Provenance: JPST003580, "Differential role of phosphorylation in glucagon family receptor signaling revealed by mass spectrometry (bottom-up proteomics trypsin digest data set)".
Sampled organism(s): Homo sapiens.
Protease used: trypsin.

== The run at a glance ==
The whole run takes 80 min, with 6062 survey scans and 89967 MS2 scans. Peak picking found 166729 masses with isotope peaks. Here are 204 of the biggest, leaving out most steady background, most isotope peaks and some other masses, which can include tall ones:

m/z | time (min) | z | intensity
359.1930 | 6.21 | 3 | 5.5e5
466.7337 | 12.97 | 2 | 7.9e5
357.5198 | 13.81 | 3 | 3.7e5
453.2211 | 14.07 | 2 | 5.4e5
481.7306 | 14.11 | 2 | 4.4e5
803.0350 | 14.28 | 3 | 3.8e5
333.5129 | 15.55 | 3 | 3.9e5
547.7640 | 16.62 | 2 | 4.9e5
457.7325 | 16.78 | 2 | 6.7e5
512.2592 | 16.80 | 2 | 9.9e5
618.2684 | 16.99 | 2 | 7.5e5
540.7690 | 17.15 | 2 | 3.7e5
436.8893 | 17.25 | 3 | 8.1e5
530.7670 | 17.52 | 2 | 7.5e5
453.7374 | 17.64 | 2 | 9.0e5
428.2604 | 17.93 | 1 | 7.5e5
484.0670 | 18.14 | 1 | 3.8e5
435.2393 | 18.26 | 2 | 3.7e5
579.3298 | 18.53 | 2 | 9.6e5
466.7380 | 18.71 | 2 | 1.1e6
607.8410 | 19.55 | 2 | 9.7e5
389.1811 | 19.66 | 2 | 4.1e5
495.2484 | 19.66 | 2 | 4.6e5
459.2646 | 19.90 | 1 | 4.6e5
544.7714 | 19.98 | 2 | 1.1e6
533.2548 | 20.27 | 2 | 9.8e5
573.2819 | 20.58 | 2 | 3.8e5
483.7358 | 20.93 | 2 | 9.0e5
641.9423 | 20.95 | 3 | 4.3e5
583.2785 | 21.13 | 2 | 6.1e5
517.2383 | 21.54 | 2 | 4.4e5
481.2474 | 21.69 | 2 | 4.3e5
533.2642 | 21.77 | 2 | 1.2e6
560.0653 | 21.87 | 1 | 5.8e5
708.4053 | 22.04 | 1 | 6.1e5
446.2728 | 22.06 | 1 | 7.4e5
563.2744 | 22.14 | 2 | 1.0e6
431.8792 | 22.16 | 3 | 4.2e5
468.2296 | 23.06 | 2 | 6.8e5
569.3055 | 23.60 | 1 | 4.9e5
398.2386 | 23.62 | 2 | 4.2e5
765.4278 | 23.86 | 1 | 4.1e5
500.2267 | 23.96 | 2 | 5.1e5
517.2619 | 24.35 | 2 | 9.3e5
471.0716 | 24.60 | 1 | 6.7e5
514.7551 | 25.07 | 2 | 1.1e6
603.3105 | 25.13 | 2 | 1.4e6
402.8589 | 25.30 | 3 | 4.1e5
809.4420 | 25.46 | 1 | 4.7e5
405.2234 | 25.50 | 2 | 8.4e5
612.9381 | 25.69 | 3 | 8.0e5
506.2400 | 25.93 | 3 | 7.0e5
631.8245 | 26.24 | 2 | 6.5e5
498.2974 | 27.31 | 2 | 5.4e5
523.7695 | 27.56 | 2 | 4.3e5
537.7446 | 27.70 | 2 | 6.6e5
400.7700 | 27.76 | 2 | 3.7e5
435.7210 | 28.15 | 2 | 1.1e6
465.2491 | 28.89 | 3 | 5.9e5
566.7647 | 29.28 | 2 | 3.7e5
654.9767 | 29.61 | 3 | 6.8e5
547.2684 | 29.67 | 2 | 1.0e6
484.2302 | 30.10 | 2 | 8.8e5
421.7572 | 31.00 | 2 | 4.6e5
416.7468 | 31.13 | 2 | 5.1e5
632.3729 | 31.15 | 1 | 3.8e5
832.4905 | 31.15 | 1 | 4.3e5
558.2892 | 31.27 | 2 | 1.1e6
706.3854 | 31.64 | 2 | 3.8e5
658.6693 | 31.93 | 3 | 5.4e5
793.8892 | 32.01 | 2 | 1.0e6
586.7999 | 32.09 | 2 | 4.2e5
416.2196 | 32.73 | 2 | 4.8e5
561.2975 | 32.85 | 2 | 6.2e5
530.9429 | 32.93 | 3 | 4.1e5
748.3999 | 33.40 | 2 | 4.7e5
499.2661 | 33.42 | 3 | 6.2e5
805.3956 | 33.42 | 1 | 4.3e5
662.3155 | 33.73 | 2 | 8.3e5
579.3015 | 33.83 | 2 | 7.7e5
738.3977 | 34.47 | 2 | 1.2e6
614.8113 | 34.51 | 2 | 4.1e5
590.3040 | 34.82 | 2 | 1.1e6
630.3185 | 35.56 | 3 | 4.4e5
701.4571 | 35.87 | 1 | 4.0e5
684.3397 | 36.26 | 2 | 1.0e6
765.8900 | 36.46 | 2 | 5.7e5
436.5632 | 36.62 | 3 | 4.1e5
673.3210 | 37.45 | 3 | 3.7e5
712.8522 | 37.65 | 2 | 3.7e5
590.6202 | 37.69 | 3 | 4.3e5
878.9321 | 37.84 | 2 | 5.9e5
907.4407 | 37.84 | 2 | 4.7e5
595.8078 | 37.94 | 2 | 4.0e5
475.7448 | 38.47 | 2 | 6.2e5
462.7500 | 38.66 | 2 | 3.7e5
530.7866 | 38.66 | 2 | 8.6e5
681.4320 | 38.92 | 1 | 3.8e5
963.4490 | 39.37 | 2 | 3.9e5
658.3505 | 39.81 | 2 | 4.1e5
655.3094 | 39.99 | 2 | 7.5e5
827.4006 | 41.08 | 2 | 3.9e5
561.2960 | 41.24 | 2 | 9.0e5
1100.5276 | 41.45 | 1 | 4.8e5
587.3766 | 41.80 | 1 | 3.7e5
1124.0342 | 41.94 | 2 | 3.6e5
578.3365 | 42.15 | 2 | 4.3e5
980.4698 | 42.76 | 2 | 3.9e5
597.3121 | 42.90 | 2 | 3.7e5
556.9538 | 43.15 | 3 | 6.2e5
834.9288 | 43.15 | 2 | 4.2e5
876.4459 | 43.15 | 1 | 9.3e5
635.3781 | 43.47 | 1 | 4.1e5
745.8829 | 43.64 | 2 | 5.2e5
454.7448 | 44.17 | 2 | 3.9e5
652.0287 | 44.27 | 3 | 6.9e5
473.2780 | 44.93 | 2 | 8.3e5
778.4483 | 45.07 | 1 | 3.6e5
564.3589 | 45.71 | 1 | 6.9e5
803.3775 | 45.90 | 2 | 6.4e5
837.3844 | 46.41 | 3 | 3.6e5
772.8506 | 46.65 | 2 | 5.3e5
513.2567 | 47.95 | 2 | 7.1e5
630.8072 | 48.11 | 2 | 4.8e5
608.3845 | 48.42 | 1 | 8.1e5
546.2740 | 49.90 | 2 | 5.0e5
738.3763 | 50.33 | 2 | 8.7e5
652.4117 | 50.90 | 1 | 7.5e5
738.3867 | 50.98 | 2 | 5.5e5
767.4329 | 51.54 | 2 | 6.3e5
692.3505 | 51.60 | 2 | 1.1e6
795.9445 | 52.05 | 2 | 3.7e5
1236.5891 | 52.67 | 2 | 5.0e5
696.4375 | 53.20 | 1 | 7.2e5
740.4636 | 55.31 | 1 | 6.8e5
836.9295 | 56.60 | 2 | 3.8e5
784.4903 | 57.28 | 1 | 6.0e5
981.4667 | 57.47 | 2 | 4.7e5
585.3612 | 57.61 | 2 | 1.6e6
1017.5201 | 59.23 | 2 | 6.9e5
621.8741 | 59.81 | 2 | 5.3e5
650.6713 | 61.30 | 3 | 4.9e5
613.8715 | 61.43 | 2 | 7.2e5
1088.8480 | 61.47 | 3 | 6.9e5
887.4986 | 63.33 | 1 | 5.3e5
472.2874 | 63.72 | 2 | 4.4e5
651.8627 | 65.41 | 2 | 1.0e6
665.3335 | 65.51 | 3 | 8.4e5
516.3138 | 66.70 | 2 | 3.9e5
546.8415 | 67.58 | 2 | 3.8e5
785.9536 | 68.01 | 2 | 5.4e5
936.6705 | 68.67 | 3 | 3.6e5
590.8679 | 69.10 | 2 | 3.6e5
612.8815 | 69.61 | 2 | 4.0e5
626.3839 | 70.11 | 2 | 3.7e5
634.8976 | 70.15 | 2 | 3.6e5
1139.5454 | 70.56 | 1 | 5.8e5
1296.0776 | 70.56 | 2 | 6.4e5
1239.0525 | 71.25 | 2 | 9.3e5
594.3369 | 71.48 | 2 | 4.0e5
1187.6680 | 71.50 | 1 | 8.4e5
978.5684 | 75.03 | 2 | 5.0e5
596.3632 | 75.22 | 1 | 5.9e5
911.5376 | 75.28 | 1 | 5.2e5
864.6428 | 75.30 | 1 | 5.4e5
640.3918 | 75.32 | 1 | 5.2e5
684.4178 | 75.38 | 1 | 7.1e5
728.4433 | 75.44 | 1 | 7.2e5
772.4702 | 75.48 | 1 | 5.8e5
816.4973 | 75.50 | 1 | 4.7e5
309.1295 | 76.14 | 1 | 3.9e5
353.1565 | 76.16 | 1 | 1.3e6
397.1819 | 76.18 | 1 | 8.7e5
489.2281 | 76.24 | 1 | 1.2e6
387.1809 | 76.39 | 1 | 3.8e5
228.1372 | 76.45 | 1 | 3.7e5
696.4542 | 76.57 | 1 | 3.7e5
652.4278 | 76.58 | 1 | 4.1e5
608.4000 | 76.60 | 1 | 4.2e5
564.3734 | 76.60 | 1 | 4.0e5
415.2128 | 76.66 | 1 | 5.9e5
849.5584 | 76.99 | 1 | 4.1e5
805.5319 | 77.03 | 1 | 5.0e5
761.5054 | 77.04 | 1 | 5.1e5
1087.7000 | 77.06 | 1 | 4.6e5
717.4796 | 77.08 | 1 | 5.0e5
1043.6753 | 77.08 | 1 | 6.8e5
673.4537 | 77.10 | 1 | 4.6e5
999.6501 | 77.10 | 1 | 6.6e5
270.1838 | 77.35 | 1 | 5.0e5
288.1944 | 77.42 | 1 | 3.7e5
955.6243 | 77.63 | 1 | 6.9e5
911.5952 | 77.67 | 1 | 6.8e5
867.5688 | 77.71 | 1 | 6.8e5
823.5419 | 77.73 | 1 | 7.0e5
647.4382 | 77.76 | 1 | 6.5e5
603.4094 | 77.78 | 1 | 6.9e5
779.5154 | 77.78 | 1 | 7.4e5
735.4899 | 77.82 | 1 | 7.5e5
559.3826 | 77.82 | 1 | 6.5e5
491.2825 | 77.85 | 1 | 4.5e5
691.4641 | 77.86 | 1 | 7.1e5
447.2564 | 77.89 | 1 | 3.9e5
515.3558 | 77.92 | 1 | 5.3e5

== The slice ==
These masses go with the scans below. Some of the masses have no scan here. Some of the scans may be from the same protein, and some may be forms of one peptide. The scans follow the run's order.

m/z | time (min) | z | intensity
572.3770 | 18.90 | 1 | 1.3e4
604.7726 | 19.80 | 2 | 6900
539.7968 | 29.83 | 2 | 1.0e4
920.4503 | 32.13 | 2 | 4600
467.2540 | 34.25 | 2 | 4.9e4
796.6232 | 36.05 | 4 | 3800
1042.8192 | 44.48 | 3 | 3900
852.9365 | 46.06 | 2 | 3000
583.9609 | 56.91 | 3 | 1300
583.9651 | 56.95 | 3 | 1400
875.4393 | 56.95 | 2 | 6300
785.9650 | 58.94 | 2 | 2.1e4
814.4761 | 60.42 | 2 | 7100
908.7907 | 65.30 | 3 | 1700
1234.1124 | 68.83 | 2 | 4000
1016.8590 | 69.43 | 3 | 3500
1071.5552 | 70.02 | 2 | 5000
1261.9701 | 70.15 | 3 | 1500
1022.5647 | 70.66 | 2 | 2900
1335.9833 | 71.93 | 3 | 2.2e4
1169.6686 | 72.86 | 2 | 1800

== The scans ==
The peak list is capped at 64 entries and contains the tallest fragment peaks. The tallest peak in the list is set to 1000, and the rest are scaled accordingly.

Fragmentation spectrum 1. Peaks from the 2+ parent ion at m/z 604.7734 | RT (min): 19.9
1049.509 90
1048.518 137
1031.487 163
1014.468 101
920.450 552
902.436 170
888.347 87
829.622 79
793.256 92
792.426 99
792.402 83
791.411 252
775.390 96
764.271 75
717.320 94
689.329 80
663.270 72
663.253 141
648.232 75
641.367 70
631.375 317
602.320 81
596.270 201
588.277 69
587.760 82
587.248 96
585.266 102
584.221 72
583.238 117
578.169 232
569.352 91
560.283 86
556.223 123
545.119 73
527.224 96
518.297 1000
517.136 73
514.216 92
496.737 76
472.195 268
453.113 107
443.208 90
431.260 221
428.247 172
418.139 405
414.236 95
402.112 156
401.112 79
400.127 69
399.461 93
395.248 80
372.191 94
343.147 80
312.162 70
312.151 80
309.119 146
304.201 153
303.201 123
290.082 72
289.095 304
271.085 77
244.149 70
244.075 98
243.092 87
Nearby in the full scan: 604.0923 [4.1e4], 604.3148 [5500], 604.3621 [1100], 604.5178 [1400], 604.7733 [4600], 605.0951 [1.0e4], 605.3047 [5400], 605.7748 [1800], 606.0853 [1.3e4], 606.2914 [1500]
Assigned peaks: 271.085 [b2-H2O], 289.095 [b2], 290.082 [int(EC[Carbamidomethyl])], 303.201 [y3], 400.127 [b3-H2O], 401.112 [b3-NH3], 414.236 [y4-NH3], 418.139 [b3], 428.247 [int(ISQV)], 431.260 [y4], 518.297 [y5], 578.169 [b4], 596.270 [prec-NH3(2+)], 631.375 [y6], 791.411 [y7], 888.347 [b7-H2O], 902.436 [y8-H2O], 920.450 [y8], 1031.487 [y9-NH3], 1048.518 [y9]
Suggested sequence: C[Carbamidomethyl]QEC[Carbamidomethyl]ISQVGK (near certain)
From: E3 ubiquitin-protein ligase TRIM21 (TRIM21, P19474)

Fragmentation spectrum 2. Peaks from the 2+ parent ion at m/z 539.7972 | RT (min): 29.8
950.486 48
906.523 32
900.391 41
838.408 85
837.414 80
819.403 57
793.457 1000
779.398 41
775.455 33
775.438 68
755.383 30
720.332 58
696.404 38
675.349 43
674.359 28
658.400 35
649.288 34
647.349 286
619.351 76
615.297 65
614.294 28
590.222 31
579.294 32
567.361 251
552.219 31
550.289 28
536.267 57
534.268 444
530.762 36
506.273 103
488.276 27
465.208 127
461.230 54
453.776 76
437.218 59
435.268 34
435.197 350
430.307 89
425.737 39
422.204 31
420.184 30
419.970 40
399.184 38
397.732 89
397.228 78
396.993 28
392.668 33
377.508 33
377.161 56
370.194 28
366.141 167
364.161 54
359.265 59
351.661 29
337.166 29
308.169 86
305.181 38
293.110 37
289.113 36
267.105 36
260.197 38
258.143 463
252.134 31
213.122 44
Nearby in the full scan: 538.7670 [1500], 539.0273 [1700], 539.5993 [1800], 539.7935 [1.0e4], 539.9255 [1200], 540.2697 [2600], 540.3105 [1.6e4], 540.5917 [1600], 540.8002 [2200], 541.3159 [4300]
Assigned peaks: 258.143 [a2], 260.197 [y2], 308.169 [int(HAV)], 351.661 [b6-H2O(2+)], 359.265 [y3], 364.161 [int(PEH)], 397.228 [y7(2+)], 430.307 [y4], 435.197 [int(PEHA)], 437.218 [int(EHAV)], 453.776 [y8(2+)], 534.268 [int(PEHAV)], 567.361 [y5], 647.349 [int(PEHAVL)], 649.288 [b5], 696.404 [y6], 720.332 [b6], 775.438 [y7-H2O], 793.457 [y7], 819.403 [b7]
Suggested sequence: [Carbamidomethyl]-DLPEHAVLK (toss-up) / D[Carbamidomethyl]LPEHAVLK (long shot)
Too few site-determining ions to place the modification firmly.
From: Heterogeneous nuclear ribonucleoprotein U (HNRNPU, Q00839)

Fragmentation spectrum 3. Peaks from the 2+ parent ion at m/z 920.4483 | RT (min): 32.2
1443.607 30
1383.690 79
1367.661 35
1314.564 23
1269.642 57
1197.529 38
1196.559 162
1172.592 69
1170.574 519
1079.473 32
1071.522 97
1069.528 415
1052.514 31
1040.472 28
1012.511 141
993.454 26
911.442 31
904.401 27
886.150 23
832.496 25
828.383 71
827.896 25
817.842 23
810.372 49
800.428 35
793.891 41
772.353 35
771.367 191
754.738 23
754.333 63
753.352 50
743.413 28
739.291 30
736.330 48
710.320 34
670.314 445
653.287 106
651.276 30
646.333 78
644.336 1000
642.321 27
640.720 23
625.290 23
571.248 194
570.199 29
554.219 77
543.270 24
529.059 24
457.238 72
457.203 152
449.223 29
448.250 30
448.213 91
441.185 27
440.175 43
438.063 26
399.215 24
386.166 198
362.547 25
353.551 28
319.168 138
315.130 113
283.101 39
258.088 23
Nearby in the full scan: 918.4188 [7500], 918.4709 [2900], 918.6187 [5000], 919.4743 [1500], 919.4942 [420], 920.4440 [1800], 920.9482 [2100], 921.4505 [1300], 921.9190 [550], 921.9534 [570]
Assigned peaks: 315.130 [b3], 319.168 [y3], 386.166 [b4], 448.213 [y4], 449.223 [y9-H2O(2+)], 457.203 [b5], 554.219 [b6-NH3], 571.248 [b6], 642.321 [a7], 644.336 [y6], 653.287 [b7-NH3], 670.314 [b7], 743.413 [y7], 753.352 [b8-H2O], 754.333 [b8-NH3], 771.367 [b8], 800.428 [y8], 810.372 [b9-H2O], 827.896 [y17(2+)], 828.383 [b9], 911.442 [prec-H2O(2+)], 1012.511 [y10], 1040.472 [b11], 1052.514 [y11-NH3], 1069.528 [y11], 1079.473 [b12-H2O], 1170.574 [y12], 1196.559 [b13], 1269.642 [y13], 1383.690 [y14]
Suggested sequence: [Carbamidomethyl]-GAEAANVTGPDGVPVEGSR (likely)
From: Y-box-binding protein 3 (YBX3, P16989), if the peptide is right

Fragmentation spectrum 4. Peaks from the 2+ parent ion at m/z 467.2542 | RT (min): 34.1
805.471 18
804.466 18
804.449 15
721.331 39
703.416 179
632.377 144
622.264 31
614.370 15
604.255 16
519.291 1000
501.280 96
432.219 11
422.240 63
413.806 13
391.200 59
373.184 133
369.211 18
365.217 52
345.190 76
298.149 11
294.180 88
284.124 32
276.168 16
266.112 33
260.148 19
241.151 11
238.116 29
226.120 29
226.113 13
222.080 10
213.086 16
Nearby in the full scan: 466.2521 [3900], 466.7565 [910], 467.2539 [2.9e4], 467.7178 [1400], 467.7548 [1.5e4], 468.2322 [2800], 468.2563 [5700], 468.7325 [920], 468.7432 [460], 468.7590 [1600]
Assigned peaks: 213.086 [b2-H2O], 260.148 [y4(2+)], 284.124 [b3-H2O], 373.184 [int(SRE)], 501.280 [y4-H2O], 519.291 [y4], 614.370 [y5-H2O], 632.377 [y5], 703.416 [y6]
Suggested sequence: TEALSREK (very likely)
From: Centrosomal protein of 85 kDa (CEP85, Q6P2H3)

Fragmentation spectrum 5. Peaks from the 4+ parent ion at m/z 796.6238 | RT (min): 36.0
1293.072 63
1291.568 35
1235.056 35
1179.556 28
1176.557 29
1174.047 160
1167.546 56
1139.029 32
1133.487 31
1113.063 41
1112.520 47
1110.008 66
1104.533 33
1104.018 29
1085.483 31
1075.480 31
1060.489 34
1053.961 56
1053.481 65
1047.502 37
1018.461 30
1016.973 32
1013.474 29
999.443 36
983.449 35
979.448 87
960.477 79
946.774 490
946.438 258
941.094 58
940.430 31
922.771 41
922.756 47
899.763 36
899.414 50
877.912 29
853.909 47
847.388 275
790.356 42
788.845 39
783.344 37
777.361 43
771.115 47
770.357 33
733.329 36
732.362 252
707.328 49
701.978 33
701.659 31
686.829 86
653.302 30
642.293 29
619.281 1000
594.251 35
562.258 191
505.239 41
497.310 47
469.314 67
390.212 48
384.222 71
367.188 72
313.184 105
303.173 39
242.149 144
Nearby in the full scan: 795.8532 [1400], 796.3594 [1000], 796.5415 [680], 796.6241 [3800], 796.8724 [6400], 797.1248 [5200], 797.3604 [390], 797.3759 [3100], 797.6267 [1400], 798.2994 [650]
Assigned peaks: 242.149 [b2], 303.173 [y3], 313.184 [b3], 384.222 [b4], 390.212 [y4], 469.314 [a5], 497.310 [b5], 505.239 [y5], 562.258 [y6], 619.281 [y7], 686.829 [y15(2+)], 732.362 [y8], 847.388 [y9], 946.438 [b18-NH3(2+)], 960.477 [y10], 983.449 [b19(2+)], 1047.502 [y11], 1060.489 [b21-NH3(2+)], 1104.533 [y12], 1112.520 [b22(2+)]
Suggested sequence: LQAALDDEEAGGRPAM[Carbamidomethyl]EPGNGSLDLGGDSAGR (long shot) / LQAALDDE[Carbamidomethyl]EAGGRPAMEPGNGSLDLGGDSAGR (long shot) / LQAALDDEE[Carbamidomethyl]AGGRPAMEPGNGSLDLGGDSAGR (long shot) / LQAALDDEEAGGRPAME[Carbamidomethyl]PGNGSLDLGGDSAGR (long shot)
Too few site-determining ions to place the modification firmly.
From: Heterogeneous nuclear ribonucleoprotein U (HNRNPU, Q00839), if the peptide is right

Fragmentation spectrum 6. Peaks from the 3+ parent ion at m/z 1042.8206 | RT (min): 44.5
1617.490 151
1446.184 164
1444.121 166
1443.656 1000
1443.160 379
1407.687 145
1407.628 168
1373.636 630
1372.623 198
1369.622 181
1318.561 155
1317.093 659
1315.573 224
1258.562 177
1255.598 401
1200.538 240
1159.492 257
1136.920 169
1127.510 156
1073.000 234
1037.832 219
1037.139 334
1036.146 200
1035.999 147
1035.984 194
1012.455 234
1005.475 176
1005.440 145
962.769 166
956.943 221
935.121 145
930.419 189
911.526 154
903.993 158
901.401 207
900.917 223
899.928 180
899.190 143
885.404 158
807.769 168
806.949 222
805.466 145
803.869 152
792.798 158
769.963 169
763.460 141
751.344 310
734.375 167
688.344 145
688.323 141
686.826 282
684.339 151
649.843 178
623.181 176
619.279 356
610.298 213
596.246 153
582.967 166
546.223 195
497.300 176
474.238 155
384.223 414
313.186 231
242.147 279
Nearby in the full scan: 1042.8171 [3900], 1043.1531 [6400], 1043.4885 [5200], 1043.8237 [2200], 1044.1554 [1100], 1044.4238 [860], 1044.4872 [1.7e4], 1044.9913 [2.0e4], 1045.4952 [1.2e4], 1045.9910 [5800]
Assigned peaks: 242.147 [b2], 313.186 [b3], 384.223 [b4], 497.300 [b5], 619.279 [y7], 686.826 [y15(2+)], 751.344 [y16(2+)], 900.917 [y19(2+)], 1035.984 [y22(2+)], 1037.139 [prec-NH3(3+)], 1127.510 [y24-NH3(2+)], 1200.538 [y25(2+)], 1258.562 [y14-NH3], 1315.573 [y27(2+)], 1372.623 [y15], 1407.628 [y29(2+)], 1443.160 [y30(2+)], 1443.656 [y30(2+) M+1]
Suggested sequence: LQAALDDEEAGGRPAMEPGNGSLDLGGDSAGR (very likely)
From: Heterogeneous nuclear ribonucleoprotein U (HNRNPU, Q00839)

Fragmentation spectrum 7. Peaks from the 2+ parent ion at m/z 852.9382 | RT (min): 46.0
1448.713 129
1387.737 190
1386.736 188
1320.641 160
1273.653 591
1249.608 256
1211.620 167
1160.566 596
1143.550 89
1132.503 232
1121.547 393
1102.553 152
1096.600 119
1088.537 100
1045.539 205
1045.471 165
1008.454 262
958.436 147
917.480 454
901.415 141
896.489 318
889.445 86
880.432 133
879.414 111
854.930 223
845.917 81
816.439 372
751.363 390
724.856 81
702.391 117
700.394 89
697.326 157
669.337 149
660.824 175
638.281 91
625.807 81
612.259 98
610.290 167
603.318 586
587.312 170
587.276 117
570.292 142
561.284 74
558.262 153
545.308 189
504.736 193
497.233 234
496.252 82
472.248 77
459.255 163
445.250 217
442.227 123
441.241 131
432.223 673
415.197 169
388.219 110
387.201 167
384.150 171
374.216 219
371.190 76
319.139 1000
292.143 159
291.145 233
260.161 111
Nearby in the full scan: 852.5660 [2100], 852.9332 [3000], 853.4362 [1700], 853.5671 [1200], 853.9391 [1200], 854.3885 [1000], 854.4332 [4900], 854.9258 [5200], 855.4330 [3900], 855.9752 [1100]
Assigned peaks: 291.145 [a2], 319.139 [b2], 374.216 [y3], 415.197 [b3-NH3], 432.223 [b3], 445.250 [y4], 545.308 [b4], 603.318 [y6], 702.391 [y7], 816.439 [y8], 889.445 [b7], 917.480 [y9], 1045.539 [y10], 1102.553 [b9], 1143.550 [y11-NH3], 1160.566 [y11], 1273.653 [y12], 1386.736 [y13], 1387.737 [y13 M+1]
Suggested sequence: [Carbamidomethyl]-NFILDQTNVSAAAQR (likely)
From: Heterogeneous nuclear ribonucleoprotein U (HNRNPU, Q00839), if the peptide is right

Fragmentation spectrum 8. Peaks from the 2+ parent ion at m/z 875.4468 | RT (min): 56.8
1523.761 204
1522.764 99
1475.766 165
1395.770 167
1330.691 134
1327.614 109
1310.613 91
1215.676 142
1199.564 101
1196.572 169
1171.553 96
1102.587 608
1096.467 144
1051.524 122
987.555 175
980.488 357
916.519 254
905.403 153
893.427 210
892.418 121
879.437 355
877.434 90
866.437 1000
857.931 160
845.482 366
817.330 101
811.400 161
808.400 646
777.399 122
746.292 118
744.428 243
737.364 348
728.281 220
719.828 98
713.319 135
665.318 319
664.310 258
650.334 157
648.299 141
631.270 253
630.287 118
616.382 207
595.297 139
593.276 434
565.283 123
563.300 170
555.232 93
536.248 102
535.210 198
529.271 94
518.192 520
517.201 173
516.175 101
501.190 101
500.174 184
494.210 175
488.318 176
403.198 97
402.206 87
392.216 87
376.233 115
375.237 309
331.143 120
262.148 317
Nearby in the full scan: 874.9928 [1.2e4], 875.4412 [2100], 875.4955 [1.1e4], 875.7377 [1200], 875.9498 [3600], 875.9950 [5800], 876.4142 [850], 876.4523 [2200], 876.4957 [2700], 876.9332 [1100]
Assigned peaks: 262.148 [y2], 375.237 [y3], 488.318 [y4], 517.201 [b5-H2O], 518.192 [b5-NH3], 535.210 [b5], 616.382 [y5], 630.287 [b6-H2O], 631.270 [b6-NH3], 648.299 [b6], 744.428 [y6], 746.292 [b7-NH3], 811.400 [y15(2+)], 817.330 [b8-NH3], 845.482 [y7], 866.437 [prec-H2O(2+)], 905.403 [b9], 916.519 [y8], 987.555 [y9], 1102.587 [y10], 1215.676 [y11], 1330.691 [y12]
Suggested sequence: QFGSDLDAATQQLLSR (near certain)
From: ATP synthase F(1) complex subunit alpha, mitochondrial (ATP5F1A, P25705)

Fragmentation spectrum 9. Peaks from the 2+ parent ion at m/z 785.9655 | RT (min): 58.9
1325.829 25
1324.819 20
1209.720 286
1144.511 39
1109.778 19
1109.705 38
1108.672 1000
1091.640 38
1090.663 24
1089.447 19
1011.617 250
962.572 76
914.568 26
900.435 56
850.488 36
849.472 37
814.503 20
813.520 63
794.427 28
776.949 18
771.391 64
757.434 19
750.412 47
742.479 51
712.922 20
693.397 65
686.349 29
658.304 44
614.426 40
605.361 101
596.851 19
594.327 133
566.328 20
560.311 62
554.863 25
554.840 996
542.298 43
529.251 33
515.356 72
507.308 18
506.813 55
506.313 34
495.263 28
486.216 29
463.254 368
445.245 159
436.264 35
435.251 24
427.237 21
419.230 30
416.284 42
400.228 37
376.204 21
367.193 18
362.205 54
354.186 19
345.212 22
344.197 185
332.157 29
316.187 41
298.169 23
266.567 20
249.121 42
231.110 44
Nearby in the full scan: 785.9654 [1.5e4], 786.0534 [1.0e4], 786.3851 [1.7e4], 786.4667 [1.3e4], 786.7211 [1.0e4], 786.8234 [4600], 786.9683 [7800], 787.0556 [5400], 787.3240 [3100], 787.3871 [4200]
Assigned peaks: 231.110 [b2-H2O], 249.121 [b2], 316.187 [int(TIT)], 344.197 [b3-H2O], 362.205 [b3], 416.284 [y4], 445.245 [b4-H2O], 463.254 [b4], 506.313 [y10(2+)], 515.356 [y5], 542.298 [b5-H2O], 554.840 [y11(2+)], 560.311 [b5], 594.327 [int(PPTAQV)], 596.851 [y12-NH3(2+)], 605.361 [y12(2+)], 614.426 [y6], 742.479 [y7], 776.949 [prec-H2O(2+)], 813.520 [y8], 914.568 [y9], 1011.617 [y10], 1090.663 [y11-H2O], 1091.640 [y11-NH3], 1108.672 [y11], 1209.720 [y12]
Suggested sequence: FTITPPTAQVVGVLK (near certain)
From: F-actin-capping protein subunit alpha-1 (CAPZA1, P52907)

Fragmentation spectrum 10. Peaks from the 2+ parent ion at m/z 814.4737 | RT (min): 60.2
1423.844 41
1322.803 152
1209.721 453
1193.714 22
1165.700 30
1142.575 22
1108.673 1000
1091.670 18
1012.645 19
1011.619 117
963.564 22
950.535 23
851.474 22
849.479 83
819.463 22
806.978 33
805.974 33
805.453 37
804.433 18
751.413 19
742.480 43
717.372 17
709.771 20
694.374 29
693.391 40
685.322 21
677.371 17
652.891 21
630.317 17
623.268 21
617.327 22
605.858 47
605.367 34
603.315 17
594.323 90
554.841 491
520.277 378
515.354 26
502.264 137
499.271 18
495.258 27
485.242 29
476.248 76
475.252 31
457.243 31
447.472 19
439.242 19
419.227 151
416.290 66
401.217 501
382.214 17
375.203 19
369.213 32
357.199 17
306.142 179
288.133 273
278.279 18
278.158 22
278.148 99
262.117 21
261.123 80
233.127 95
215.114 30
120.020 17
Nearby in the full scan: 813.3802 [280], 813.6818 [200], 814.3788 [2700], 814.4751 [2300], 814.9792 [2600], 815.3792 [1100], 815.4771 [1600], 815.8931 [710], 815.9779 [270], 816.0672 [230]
Relative to scan 9, the neutral mass is about 57.02 Da heavier. Shared peaks include scan 9's y4, y5, y7, y10, y11, y11(2+), y12 and y12(2+). Moved by the same mass: that scan's b2 to 306.142, b3 to 419.227, b4 to 520.277, b5 to 617.327.
Assigned peaks: 278.148 [a2], 288.133 [b2-H2O], 306.142 [b2], 401.217 [b3-H2O], 416.290 [y4], 419.227 [b3], 495.258 [int(PPTAQ)], 502.264 [b4-H2O], 515.354 [y5], 520.277 [b4], 554.841 [y11(2+)], 594.323 [int(PPTAQV)], 605.367 [y12(2+)], 617.327 [b5], 652.891 [y13-H2O(2+)], 742.480 [y7], 1011.619 [y10], 1108.673 [y11], 1209.721 [y12], 1322.803 [y13], 1423.844 [y14]
Suggested sequence: [Carbamidomethyl]-FTITPPTAQVVGVLK (very likely)
From: F-actin-capping protein subunit alpha-1 (CAPZA1, P52907)

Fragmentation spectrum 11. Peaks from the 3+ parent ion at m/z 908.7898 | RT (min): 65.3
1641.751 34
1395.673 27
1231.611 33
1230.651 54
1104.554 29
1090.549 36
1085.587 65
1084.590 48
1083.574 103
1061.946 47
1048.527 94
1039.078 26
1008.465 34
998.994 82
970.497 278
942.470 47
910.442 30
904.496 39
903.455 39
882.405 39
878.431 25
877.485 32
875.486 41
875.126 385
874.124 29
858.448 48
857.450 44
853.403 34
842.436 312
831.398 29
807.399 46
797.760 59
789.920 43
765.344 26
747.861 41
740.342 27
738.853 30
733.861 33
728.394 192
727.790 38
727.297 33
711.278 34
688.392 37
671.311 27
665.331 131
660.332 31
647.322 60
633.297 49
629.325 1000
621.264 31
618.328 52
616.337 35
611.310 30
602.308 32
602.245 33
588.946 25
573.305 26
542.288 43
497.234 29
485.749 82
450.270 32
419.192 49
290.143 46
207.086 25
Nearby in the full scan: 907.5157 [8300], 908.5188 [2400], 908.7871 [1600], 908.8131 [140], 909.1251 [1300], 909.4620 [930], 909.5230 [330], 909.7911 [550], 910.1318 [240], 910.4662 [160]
Assigned peaks: 290.143 [y2], 419.192 [y3], 485.749 [y8(2+)], 542.288 [y9(2+)], 611.310 [y5-H2O], 618.328 [int(PYFPI)], 629.325 [y5], 647.322 [b5-H2O], 665.331 [b5], 728.394 [y6], 738.853 [b12-H2O(2+)], 747.861 [b12(2+)], 842.436 [y7], 857.450 [b7-H2O], 858.448 [b7-NH3], 970.497 [y8], 998.994 [b16(2+)], 1048.527 [b17(2+)], 1083.574 [y9], 1230.651 [y10], 1641.751 [b13]
Suggested sequence: EKPYFPIPEEYTFIQNVPLEDR (very likely)
From: Heterogeneous nuclear ribonucleoprotein U (HNRNPU, Q00839)

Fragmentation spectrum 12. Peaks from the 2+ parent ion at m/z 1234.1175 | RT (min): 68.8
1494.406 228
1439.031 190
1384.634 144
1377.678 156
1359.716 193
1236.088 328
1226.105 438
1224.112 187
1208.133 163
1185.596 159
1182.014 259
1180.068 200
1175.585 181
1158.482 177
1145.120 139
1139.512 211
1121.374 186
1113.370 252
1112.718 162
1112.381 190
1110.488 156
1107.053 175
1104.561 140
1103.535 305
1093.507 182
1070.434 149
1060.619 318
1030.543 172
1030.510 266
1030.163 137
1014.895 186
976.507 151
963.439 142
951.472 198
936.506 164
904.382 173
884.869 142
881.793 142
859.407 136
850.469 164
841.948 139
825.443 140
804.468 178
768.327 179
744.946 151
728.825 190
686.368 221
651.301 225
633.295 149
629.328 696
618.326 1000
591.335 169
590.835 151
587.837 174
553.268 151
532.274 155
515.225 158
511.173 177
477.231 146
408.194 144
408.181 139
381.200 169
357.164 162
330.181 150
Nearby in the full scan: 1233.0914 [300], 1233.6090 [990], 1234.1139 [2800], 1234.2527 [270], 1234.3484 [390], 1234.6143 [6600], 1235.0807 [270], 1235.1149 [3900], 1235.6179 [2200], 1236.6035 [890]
Assigned peaks: 408.194 [b3], 532.274 [y4], 618.326 [b5], 629.328 [y5], 1030.510 [y17(2+)], 1185.596 [y19(2+)], 1384.634 [b11]
Suggested sequence: PYFPIPEEYTFIQNVPLEDR (toss-up)
From: Heterogeneous nuclear ribonucleoprotein U (HNRNPU, Q00839), if the peptide is right

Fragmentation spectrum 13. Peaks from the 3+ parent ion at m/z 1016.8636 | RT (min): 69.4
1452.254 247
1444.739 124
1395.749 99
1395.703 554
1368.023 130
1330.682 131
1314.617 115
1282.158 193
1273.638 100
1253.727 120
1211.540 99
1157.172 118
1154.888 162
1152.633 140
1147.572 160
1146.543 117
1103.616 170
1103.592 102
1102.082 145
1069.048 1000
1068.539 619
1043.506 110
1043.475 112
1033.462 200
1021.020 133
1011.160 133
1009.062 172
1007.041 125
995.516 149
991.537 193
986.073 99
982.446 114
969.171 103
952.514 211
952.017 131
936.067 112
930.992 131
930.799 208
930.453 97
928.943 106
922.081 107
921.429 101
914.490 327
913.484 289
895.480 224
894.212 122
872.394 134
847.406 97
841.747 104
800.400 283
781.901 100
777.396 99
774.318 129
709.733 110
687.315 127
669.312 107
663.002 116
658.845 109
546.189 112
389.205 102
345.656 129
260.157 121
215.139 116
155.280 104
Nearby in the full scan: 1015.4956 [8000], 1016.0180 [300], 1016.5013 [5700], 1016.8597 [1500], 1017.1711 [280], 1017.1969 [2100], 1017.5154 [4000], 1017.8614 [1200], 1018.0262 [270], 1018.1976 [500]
Assigned peaks: 260.157 [y2], 389.205 [y3], 669.312 [b6-H2O], 687.315 [b6], 800.400 [b7], 847.406 [y7], 895.480 [b16(2+)], 913.484 [b8], 914.490 [b8 M+1], 952.017 [b17(2+)], 952.514 [b17(2+) M+1], 1033.462 [y9], 1068.539 [y19(2+)], 1069.048 [y19(2+) M+1], 1146.543 [y10], 1330.682 [b24(2+)]
Suggested sequence: LSELEDLLPSRPEVPNIIGETEEVELQ (very likely)
From: DnaJ homolog subfamily A member 2 (DNAJA2, O60884)

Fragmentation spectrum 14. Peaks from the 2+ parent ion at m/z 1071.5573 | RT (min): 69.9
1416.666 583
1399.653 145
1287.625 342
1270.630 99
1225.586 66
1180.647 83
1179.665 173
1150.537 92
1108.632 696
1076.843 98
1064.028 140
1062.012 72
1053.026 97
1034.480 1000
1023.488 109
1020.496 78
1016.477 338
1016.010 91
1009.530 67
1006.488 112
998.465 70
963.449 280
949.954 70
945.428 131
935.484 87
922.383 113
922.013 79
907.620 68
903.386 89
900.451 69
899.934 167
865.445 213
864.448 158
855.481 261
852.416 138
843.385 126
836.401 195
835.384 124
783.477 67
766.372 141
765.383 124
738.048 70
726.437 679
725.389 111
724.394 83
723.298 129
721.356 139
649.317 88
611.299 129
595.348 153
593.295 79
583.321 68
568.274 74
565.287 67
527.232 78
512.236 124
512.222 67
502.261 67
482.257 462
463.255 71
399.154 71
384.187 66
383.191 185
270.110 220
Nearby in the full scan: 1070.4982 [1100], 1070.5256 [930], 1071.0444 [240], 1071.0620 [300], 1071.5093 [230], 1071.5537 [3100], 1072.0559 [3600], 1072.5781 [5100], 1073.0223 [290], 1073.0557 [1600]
Assigned peaks: 270.110 [int(PGD)], 383.191 [int(PGVE)], 399.154 [int(EPGD)], 463.255 [b4], 502.261 [b5-H2O], 595.348 [int(PGDIVL)], 649.317 [b6], 726.437 [y7], 835.384 [b8], 855.481 [y8], 945.428 [b9-H2O], 963.449 [b9], 1006.488 [a10], 1016.477 [b10-H2O], 1034.480 [b10], 1108.632 [y11], 1179.665 [y12], 1287.625 [b13], 1399.653 [b14-NH3], 1416.666 [b14]
Suggested sequence: ITFTGEADQAPGVEPGDIVLL (very likely)
From: DnaJ homolog subfamily A member 2 (DNAJA2, O60884)

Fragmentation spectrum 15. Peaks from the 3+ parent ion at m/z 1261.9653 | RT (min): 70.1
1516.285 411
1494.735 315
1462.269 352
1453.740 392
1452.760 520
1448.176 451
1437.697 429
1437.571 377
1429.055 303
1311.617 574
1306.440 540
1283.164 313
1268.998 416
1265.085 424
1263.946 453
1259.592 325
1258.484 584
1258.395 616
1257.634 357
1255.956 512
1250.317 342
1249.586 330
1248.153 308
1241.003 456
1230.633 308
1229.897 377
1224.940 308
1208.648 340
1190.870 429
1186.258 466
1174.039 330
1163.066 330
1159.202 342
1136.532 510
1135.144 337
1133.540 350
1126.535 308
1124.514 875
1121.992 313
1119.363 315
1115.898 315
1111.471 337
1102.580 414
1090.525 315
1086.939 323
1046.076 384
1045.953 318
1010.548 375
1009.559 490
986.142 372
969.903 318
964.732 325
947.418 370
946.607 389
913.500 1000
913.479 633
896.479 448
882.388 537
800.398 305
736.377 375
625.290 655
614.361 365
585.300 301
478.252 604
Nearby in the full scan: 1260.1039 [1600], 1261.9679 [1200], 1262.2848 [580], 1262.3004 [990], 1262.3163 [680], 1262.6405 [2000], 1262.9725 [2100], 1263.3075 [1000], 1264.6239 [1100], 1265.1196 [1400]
Relative to scan 13, the neutral mass is about 735.31 Da heavier. Shared peaks include scan 13's b7 and b8. Moved by the same mass: that scan's y3 to 1124.514 (y9 here).
Assigned peaks: 625.290 [y5], 800.398 [b7], 882.388 [y7], 913.479 [b8], 1124.514 [y9], 1255.956 [prec-H2O(3+)]
Suggested sequence: LSELEDLLPSRPEVPNIIGETEEVELQEFDSTR (toss-up)
From: DnaJ homolog subfamily A member 2 (DNAJA2, O60884), if the peptide is right

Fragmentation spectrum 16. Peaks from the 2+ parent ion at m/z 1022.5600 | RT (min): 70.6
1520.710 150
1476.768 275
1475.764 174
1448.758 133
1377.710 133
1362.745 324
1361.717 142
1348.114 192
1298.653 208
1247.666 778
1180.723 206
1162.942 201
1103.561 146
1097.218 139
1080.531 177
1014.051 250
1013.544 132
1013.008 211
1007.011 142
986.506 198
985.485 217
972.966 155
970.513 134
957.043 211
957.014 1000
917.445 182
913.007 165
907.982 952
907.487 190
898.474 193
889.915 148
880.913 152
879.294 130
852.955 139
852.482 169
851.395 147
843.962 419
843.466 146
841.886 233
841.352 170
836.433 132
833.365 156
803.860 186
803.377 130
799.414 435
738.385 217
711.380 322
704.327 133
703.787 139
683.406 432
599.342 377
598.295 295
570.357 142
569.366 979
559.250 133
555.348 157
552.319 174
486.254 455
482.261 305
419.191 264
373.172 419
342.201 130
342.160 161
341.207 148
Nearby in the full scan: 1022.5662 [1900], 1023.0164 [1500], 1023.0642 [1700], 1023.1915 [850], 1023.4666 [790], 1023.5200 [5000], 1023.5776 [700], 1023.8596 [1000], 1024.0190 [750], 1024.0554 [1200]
Assigned peaks: 342.201 [y3-NH3], 569.366 [y5], 598.295 [b5], 683.406 [y6], 711.380 [b6], 738.385 [b13(2+)], 843.466 [b15(2+)], 898.474 [b16-H2O(2+)], 907.487 [b16(2+)], 957.014 [b17(2+)], 970.513 [y9], 1013.544 [prec-H2O(2+)], 1014.051 [prec-NH3(2+)], 1361.717 [b12], 1475.764 [b13], 1476.768 [b13 M+1]
Suggested sequence: HAFEIIHLLTGENPLQVL (likely)
From: Small ribosomal subunit protein uS7 (RPS5, P46782), if the peptide is right

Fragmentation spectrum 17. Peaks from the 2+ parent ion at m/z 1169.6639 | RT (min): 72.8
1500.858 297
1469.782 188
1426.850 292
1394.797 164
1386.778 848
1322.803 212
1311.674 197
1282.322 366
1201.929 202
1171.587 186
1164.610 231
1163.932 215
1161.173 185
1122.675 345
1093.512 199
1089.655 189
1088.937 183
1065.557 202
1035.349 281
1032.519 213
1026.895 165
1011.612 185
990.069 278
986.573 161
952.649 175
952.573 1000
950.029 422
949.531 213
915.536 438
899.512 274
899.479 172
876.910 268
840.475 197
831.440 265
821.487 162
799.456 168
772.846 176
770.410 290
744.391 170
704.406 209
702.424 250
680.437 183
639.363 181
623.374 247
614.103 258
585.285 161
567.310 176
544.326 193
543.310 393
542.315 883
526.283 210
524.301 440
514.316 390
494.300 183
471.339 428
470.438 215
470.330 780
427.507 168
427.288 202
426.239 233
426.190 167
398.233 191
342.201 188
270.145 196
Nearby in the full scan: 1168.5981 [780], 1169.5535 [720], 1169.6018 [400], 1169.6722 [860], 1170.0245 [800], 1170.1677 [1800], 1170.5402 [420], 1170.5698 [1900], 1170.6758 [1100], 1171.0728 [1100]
Assigned peaks: 342.201 [b3], 470.330 [y4], 524.301 [b5-H2O], 542.315 [b5], 639.363 [b6], 702.424 [y6], 821.487 [b8-H2O], 915.536 [y9], 949.531 [y19(2+)], 950.029 [y19(2+) M+1], 952.573 [b9], 986.573 [y10], 990.069 [y20-H2O(2+)], 1122.675 [b11], 1161.173 [prec-NH3(2+)], 1386.778 [y14]
Suggested sequence: LLDVTPLSLGIETAGGVMTPLIK (very likely)
From: Heat shock-related 70 kDa protein 2 (HSPA2, P54652)

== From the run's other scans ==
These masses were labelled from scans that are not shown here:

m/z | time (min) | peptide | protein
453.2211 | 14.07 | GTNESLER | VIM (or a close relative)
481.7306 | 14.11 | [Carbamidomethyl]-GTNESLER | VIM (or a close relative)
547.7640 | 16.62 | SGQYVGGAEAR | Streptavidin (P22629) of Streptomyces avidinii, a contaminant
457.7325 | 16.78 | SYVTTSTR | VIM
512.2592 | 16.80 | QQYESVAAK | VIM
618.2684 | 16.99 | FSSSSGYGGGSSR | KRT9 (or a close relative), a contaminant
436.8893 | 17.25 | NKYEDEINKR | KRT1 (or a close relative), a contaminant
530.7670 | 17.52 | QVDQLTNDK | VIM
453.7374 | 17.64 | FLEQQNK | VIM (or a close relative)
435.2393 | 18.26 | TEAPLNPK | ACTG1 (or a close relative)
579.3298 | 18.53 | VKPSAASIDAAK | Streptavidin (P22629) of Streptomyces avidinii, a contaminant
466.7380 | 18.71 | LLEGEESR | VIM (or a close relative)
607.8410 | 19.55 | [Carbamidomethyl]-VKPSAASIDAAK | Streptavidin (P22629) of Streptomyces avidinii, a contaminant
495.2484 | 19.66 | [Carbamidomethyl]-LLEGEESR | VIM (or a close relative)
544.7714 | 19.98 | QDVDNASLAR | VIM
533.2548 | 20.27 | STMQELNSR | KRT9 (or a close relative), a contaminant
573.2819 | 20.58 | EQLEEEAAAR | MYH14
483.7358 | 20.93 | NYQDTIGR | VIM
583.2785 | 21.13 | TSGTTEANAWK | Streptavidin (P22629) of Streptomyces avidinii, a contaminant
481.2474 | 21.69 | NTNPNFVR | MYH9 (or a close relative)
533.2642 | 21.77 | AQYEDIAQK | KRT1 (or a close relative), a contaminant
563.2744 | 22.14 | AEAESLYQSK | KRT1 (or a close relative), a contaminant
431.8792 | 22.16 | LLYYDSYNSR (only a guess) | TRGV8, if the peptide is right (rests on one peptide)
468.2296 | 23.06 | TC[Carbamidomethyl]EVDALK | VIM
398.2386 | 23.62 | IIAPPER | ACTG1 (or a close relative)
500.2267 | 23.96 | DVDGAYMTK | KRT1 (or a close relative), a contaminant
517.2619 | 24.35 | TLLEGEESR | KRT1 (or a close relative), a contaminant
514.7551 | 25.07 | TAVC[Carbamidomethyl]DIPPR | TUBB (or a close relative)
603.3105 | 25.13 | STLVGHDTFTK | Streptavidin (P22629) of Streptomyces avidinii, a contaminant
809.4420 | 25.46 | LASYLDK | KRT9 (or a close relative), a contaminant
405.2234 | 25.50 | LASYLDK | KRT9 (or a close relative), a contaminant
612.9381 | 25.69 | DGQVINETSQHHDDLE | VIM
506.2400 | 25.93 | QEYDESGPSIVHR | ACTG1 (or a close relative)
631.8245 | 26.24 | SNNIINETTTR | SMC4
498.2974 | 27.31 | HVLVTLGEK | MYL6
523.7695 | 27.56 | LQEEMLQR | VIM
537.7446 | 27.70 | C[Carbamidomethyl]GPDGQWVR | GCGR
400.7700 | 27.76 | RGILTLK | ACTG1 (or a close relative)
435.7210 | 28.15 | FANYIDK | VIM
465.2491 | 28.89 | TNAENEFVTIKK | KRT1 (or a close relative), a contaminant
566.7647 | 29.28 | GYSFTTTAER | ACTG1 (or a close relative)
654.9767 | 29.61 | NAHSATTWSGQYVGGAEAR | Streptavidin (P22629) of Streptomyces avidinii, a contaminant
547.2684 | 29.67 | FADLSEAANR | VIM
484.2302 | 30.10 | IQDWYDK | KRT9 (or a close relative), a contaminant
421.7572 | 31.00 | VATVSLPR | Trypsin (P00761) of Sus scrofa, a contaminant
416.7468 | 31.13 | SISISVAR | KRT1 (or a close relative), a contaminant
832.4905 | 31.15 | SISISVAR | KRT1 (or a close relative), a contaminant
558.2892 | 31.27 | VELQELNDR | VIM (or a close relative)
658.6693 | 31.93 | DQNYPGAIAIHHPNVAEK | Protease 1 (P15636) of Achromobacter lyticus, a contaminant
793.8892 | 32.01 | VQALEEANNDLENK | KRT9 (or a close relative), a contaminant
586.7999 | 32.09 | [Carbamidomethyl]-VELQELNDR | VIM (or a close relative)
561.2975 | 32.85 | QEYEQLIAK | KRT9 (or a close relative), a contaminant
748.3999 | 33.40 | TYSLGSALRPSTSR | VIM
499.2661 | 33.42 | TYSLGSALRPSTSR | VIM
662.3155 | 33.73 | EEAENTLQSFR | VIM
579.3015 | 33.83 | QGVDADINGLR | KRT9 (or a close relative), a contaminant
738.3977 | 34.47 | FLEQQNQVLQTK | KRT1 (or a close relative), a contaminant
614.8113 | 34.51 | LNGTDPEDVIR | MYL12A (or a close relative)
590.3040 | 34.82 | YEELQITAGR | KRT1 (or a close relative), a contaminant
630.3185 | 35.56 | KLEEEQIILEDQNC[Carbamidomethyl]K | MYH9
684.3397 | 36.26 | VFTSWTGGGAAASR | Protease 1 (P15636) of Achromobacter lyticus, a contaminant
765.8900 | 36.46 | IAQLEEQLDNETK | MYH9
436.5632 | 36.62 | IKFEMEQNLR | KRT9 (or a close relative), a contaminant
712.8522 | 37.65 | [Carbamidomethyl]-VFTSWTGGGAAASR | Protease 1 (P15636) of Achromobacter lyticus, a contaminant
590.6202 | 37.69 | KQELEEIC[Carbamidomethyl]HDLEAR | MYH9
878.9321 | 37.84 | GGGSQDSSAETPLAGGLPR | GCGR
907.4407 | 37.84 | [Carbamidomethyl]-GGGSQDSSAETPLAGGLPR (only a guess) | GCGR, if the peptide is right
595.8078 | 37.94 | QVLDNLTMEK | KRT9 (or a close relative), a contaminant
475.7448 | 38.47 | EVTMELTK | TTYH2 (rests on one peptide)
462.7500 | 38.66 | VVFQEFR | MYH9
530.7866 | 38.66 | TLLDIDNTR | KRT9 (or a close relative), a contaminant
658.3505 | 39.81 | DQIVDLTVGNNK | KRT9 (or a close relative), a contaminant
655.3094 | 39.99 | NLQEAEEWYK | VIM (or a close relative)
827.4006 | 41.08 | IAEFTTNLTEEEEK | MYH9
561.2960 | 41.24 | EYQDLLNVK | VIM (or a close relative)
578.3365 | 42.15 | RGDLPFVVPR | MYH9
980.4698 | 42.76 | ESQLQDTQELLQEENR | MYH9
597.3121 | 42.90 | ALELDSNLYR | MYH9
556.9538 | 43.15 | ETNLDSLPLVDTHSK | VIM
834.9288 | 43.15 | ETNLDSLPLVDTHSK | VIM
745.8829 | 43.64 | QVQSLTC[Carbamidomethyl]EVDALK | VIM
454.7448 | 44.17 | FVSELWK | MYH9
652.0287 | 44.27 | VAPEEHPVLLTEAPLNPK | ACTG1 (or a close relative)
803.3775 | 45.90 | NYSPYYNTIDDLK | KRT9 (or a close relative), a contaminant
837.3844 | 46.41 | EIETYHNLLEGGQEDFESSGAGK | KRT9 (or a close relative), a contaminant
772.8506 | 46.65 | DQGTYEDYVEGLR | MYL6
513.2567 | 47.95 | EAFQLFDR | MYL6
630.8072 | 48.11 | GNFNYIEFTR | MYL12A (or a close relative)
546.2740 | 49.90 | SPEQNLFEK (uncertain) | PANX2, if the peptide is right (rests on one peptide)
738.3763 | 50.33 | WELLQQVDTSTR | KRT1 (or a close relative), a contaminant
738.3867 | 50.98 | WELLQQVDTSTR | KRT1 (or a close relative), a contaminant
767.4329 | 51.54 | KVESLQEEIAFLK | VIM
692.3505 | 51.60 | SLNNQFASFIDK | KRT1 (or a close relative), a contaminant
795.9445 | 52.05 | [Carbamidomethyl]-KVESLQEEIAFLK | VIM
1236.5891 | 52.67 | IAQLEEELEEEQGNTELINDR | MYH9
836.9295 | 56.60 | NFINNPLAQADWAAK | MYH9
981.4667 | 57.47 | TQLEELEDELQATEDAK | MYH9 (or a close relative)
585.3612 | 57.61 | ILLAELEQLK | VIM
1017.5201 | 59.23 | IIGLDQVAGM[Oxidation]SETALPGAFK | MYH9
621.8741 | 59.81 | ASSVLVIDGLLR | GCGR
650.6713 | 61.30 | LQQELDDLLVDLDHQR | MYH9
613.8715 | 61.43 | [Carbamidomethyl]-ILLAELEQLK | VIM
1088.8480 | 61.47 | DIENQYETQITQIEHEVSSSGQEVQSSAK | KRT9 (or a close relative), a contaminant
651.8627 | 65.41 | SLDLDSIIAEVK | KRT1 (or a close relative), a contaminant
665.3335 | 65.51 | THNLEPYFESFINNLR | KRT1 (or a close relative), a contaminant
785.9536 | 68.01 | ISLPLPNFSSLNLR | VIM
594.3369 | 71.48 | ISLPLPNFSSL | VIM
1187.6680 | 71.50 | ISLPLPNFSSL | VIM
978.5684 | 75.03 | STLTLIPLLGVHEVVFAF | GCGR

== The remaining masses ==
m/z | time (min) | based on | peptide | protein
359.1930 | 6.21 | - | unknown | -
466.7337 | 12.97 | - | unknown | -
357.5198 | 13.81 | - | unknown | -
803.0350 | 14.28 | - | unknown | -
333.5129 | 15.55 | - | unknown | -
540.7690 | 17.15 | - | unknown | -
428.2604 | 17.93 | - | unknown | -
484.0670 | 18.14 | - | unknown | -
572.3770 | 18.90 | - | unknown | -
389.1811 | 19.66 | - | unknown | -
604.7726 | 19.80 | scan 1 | C[Carbamidomethyl]QEC[Carbamidomethyl]ISQVGK | TRIM21
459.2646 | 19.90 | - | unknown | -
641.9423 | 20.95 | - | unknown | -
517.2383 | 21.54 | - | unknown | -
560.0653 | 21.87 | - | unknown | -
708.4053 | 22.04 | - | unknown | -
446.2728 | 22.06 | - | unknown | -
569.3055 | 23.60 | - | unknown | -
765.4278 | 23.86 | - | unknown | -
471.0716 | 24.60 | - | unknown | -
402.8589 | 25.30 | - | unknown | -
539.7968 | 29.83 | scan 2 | [Carbamidomethyl]-DLPEHAVLK (site uncertain) | HNRNPU
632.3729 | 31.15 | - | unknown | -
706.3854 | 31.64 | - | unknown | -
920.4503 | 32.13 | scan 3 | [Carbamidomethyl]-GAEAANVTGPDGVPVEGSR (uncertain) | YBX3, if the peptide is right
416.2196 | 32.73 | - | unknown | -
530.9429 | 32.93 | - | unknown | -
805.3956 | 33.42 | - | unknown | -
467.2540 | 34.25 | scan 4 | TEALSREK | CEP85
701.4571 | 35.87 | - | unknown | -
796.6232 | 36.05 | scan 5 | LQAALDDEEAGGRPAM[Carbamidomethyl]EPGNGSLDLGGDSAGR (only a guess) | HNRNPU, if the peptide is right
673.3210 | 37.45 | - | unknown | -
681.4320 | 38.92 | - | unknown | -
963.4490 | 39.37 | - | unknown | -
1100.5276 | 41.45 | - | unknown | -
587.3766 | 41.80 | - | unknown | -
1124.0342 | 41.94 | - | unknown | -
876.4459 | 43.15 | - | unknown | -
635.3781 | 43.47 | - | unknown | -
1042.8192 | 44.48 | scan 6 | LQAALDDEEAGGRPAMEPGNGSLDLGGDSAGR | HNRNPU
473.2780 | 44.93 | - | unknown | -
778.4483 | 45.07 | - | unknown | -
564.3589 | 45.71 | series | likely an ethoxylated polymer, in a series with steps of C2H4O | -
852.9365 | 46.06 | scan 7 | [Carbamidomethyl]-NFILDQTNVSAAAQR (uncertain) | HNRNPU, if the peptide is right
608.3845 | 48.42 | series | likely an ethoxylated polymer, in a series with steps of C2H4O | -
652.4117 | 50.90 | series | likely an ethoxylated polymer, in a series with steps of C2H4O | -
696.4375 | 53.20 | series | likely an ethoxylated polymer, in a series with steps of C2H4O | -
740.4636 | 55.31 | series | likely an ethoxylated polymer, in a series with steps of C2H4O | -
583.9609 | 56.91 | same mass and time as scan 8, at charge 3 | QFGSDLDAATQQLLSR | ATP5F1A
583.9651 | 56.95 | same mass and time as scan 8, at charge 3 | QFGSDLDAATQQLLSR | ATP5F1A
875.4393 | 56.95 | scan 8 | QFGSDLDAATQQLLSR | ATP5F1A
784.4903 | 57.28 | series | likely an ethoxylated polymer, in a series with steps of C2H4O | -
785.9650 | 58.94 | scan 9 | FTITPPTAQVVGVLK | CAPZA1
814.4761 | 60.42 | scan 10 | [Carbamidomethyl]-FTITPPTAQVVGVLK | CAPZA1
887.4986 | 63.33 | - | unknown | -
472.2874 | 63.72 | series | likely an ethoxylated polymer, in a series with steps of C2H4O | -
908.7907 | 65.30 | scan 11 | EKPYFPIPEEYTFIQNVPLEDR | HNRNPU
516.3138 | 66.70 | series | likely an ethoxylated polymer, in a series with steps of C2H4O | -
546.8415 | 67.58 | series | likely an ethoxylated polymer, in a series with steps of C2H4O | -
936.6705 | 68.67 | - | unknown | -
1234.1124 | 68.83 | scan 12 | PYFPIPEEYTFIQNVPLEDR (only a guess) | HNRNPU, if the peptide is right
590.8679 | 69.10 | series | likely an ethoxylated polymer, in a series with steps of C2H4O | -
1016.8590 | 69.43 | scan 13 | LSELEDLLPSRPEVPNIIGETEEVELQ | DNAJA2
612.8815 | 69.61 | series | likely an ethoxylated polymer, in a series with steps of C2H4O | -
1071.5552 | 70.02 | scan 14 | ITFTGEADQAPGVEPGDIVLL | DNAJA2
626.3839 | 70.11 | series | likely an ethoxylated polymer, in a series with steps of C2H4O | -
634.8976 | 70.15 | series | likely an ethoxylated polymer, in a series with steps of C2H4O | -
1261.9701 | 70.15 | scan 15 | LSELEDLLPSRPEVPNIIGETEEVELQEFDSTR (uncertain) | DNAJA2, if the peptide is right
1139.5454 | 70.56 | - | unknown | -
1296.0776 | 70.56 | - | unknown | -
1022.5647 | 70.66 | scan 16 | HAFEIIHLLTGENPLQVL (uncertain) | RPS5, if the peptide is right
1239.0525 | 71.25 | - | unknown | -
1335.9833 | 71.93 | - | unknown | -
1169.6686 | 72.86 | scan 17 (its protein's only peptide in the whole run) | LLDVTPLSLGIETAGGVMTPLIK | HSPA2 (rests on one peptide)
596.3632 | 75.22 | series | likely an ethoxylated polymer, in a series with steps of C2H4O | -
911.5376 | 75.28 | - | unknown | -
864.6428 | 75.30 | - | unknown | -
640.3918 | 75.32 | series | likely an ethoxylated polymer, in a series with steps of C2H4O | -
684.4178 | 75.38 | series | likely an ethoxylated polymer, in a series with steps of C2H4O | -
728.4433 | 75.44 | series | likely an ethoxylated polymer, in a series with steps of C2H4O | -
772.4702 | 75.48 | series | likely an ethoxylated polymer, in a series with steps of C2H4O | -
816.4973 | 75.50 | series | likely an ethoxylated polymer, in a series with steps of C2H4O | -
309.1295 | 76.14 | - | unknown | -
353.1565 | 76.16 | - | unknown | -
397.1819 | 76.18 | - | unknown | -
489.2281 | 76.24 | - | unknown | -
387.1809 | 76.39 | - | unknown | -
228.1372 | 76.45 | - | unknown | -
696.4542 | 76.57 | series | likely an ethoxylated polymer, in a series with steps of C2H4O | -
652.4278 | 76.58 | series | likely an ethoxylated polymer, in a series with steps of C2H4O | -
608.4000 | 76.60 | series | likely an ethoxylated polymer, in a series with steps of C2H4O | -
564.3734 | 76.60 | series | likely an ethoxylated polymer, in a series with steps of C2H4O | -
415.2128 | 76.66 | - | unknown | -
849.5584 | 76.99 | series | likely an ethoxylated polymer, in a series with steps of C2H4O | -
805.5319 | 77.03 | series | likely an ethoxylated polymer, in a series with steps of C2H4O | -
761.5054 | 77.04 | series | likely an ethoxylated polymer, in a series with steps of C2H4O | -
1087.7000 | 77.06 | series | likely an ethoxylated polymer, in a series with steps of C2H4O | -
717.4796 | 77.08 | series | likely an ethoxylated polymer, in a series with steps of C2H4O | -
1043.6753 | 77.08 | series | likely an ethoxylated polymer, in a series with steps of C2H4O | -
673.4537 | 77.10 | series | likely an ethoxylated polymer, in a series with steps of C2H4O | -
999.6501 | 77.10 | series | likely an ethoxylated polymer, in a series with steps of C2H4O | -
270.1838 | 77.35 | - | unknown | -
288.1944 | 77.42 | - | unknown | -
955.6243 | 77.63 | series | likely an ethoxylated polymer, in a series with steps of C2H4O | -
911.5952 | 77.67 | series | likely an ethoxylated polymer, in a series with steps of C2H4O | -
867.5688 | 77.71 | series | likely an ethoxylated polymer, in a series with steps of C2H4O | -
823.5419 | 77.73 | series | likely an ethoxylated polymer, in a series with steps of C2H4O | -
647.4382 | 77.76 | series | likely an ethoxylated polymer, in a series with steps of C2H4O | -
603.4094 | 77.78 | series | likely an ethoxylated polymer, in a series with steps of C2H4O | -
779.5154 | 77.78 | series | likely an ethoxylated polymer, in a series with steps of C2H4O | -
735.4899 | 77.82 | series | likely an ethoxylated polymer, in a series with steps of C2H4O | -
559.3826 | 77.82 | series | likely an ethoxylated polymer, in a series with steps of C2H4O | -
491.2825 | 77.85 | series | likely an ethoxylated polymer, in a series with steps of C2H4O | -
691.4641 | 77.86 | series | likely an ethoxylated polymer, in a series with steps of C2H4O | -
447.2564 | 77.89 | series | likely an ethoxylated polymer, in a series with steps of C2H4O | -
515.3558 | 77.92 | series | likely an ethoxylated polymer, in a series with steps of C2H4O | -

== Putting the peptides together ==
- Scans 2, 6 and 11: 3 peptides of Heterogeneous nuclear ribonucleoprotein U (HNRNPU, Q00839). These scans cover residues 38-69, 463-484 and 627-635 of its 825 residues. Scans 5, 7 and 12 may belong here too.
- Scans 13 and 14: 2 peptides of DnaJ homolog subfamily A member 2 (DNAJA2, O60884). These scans cover residues 231-251 and 348-374 of its 412 residues. Scan 15 may belong here too.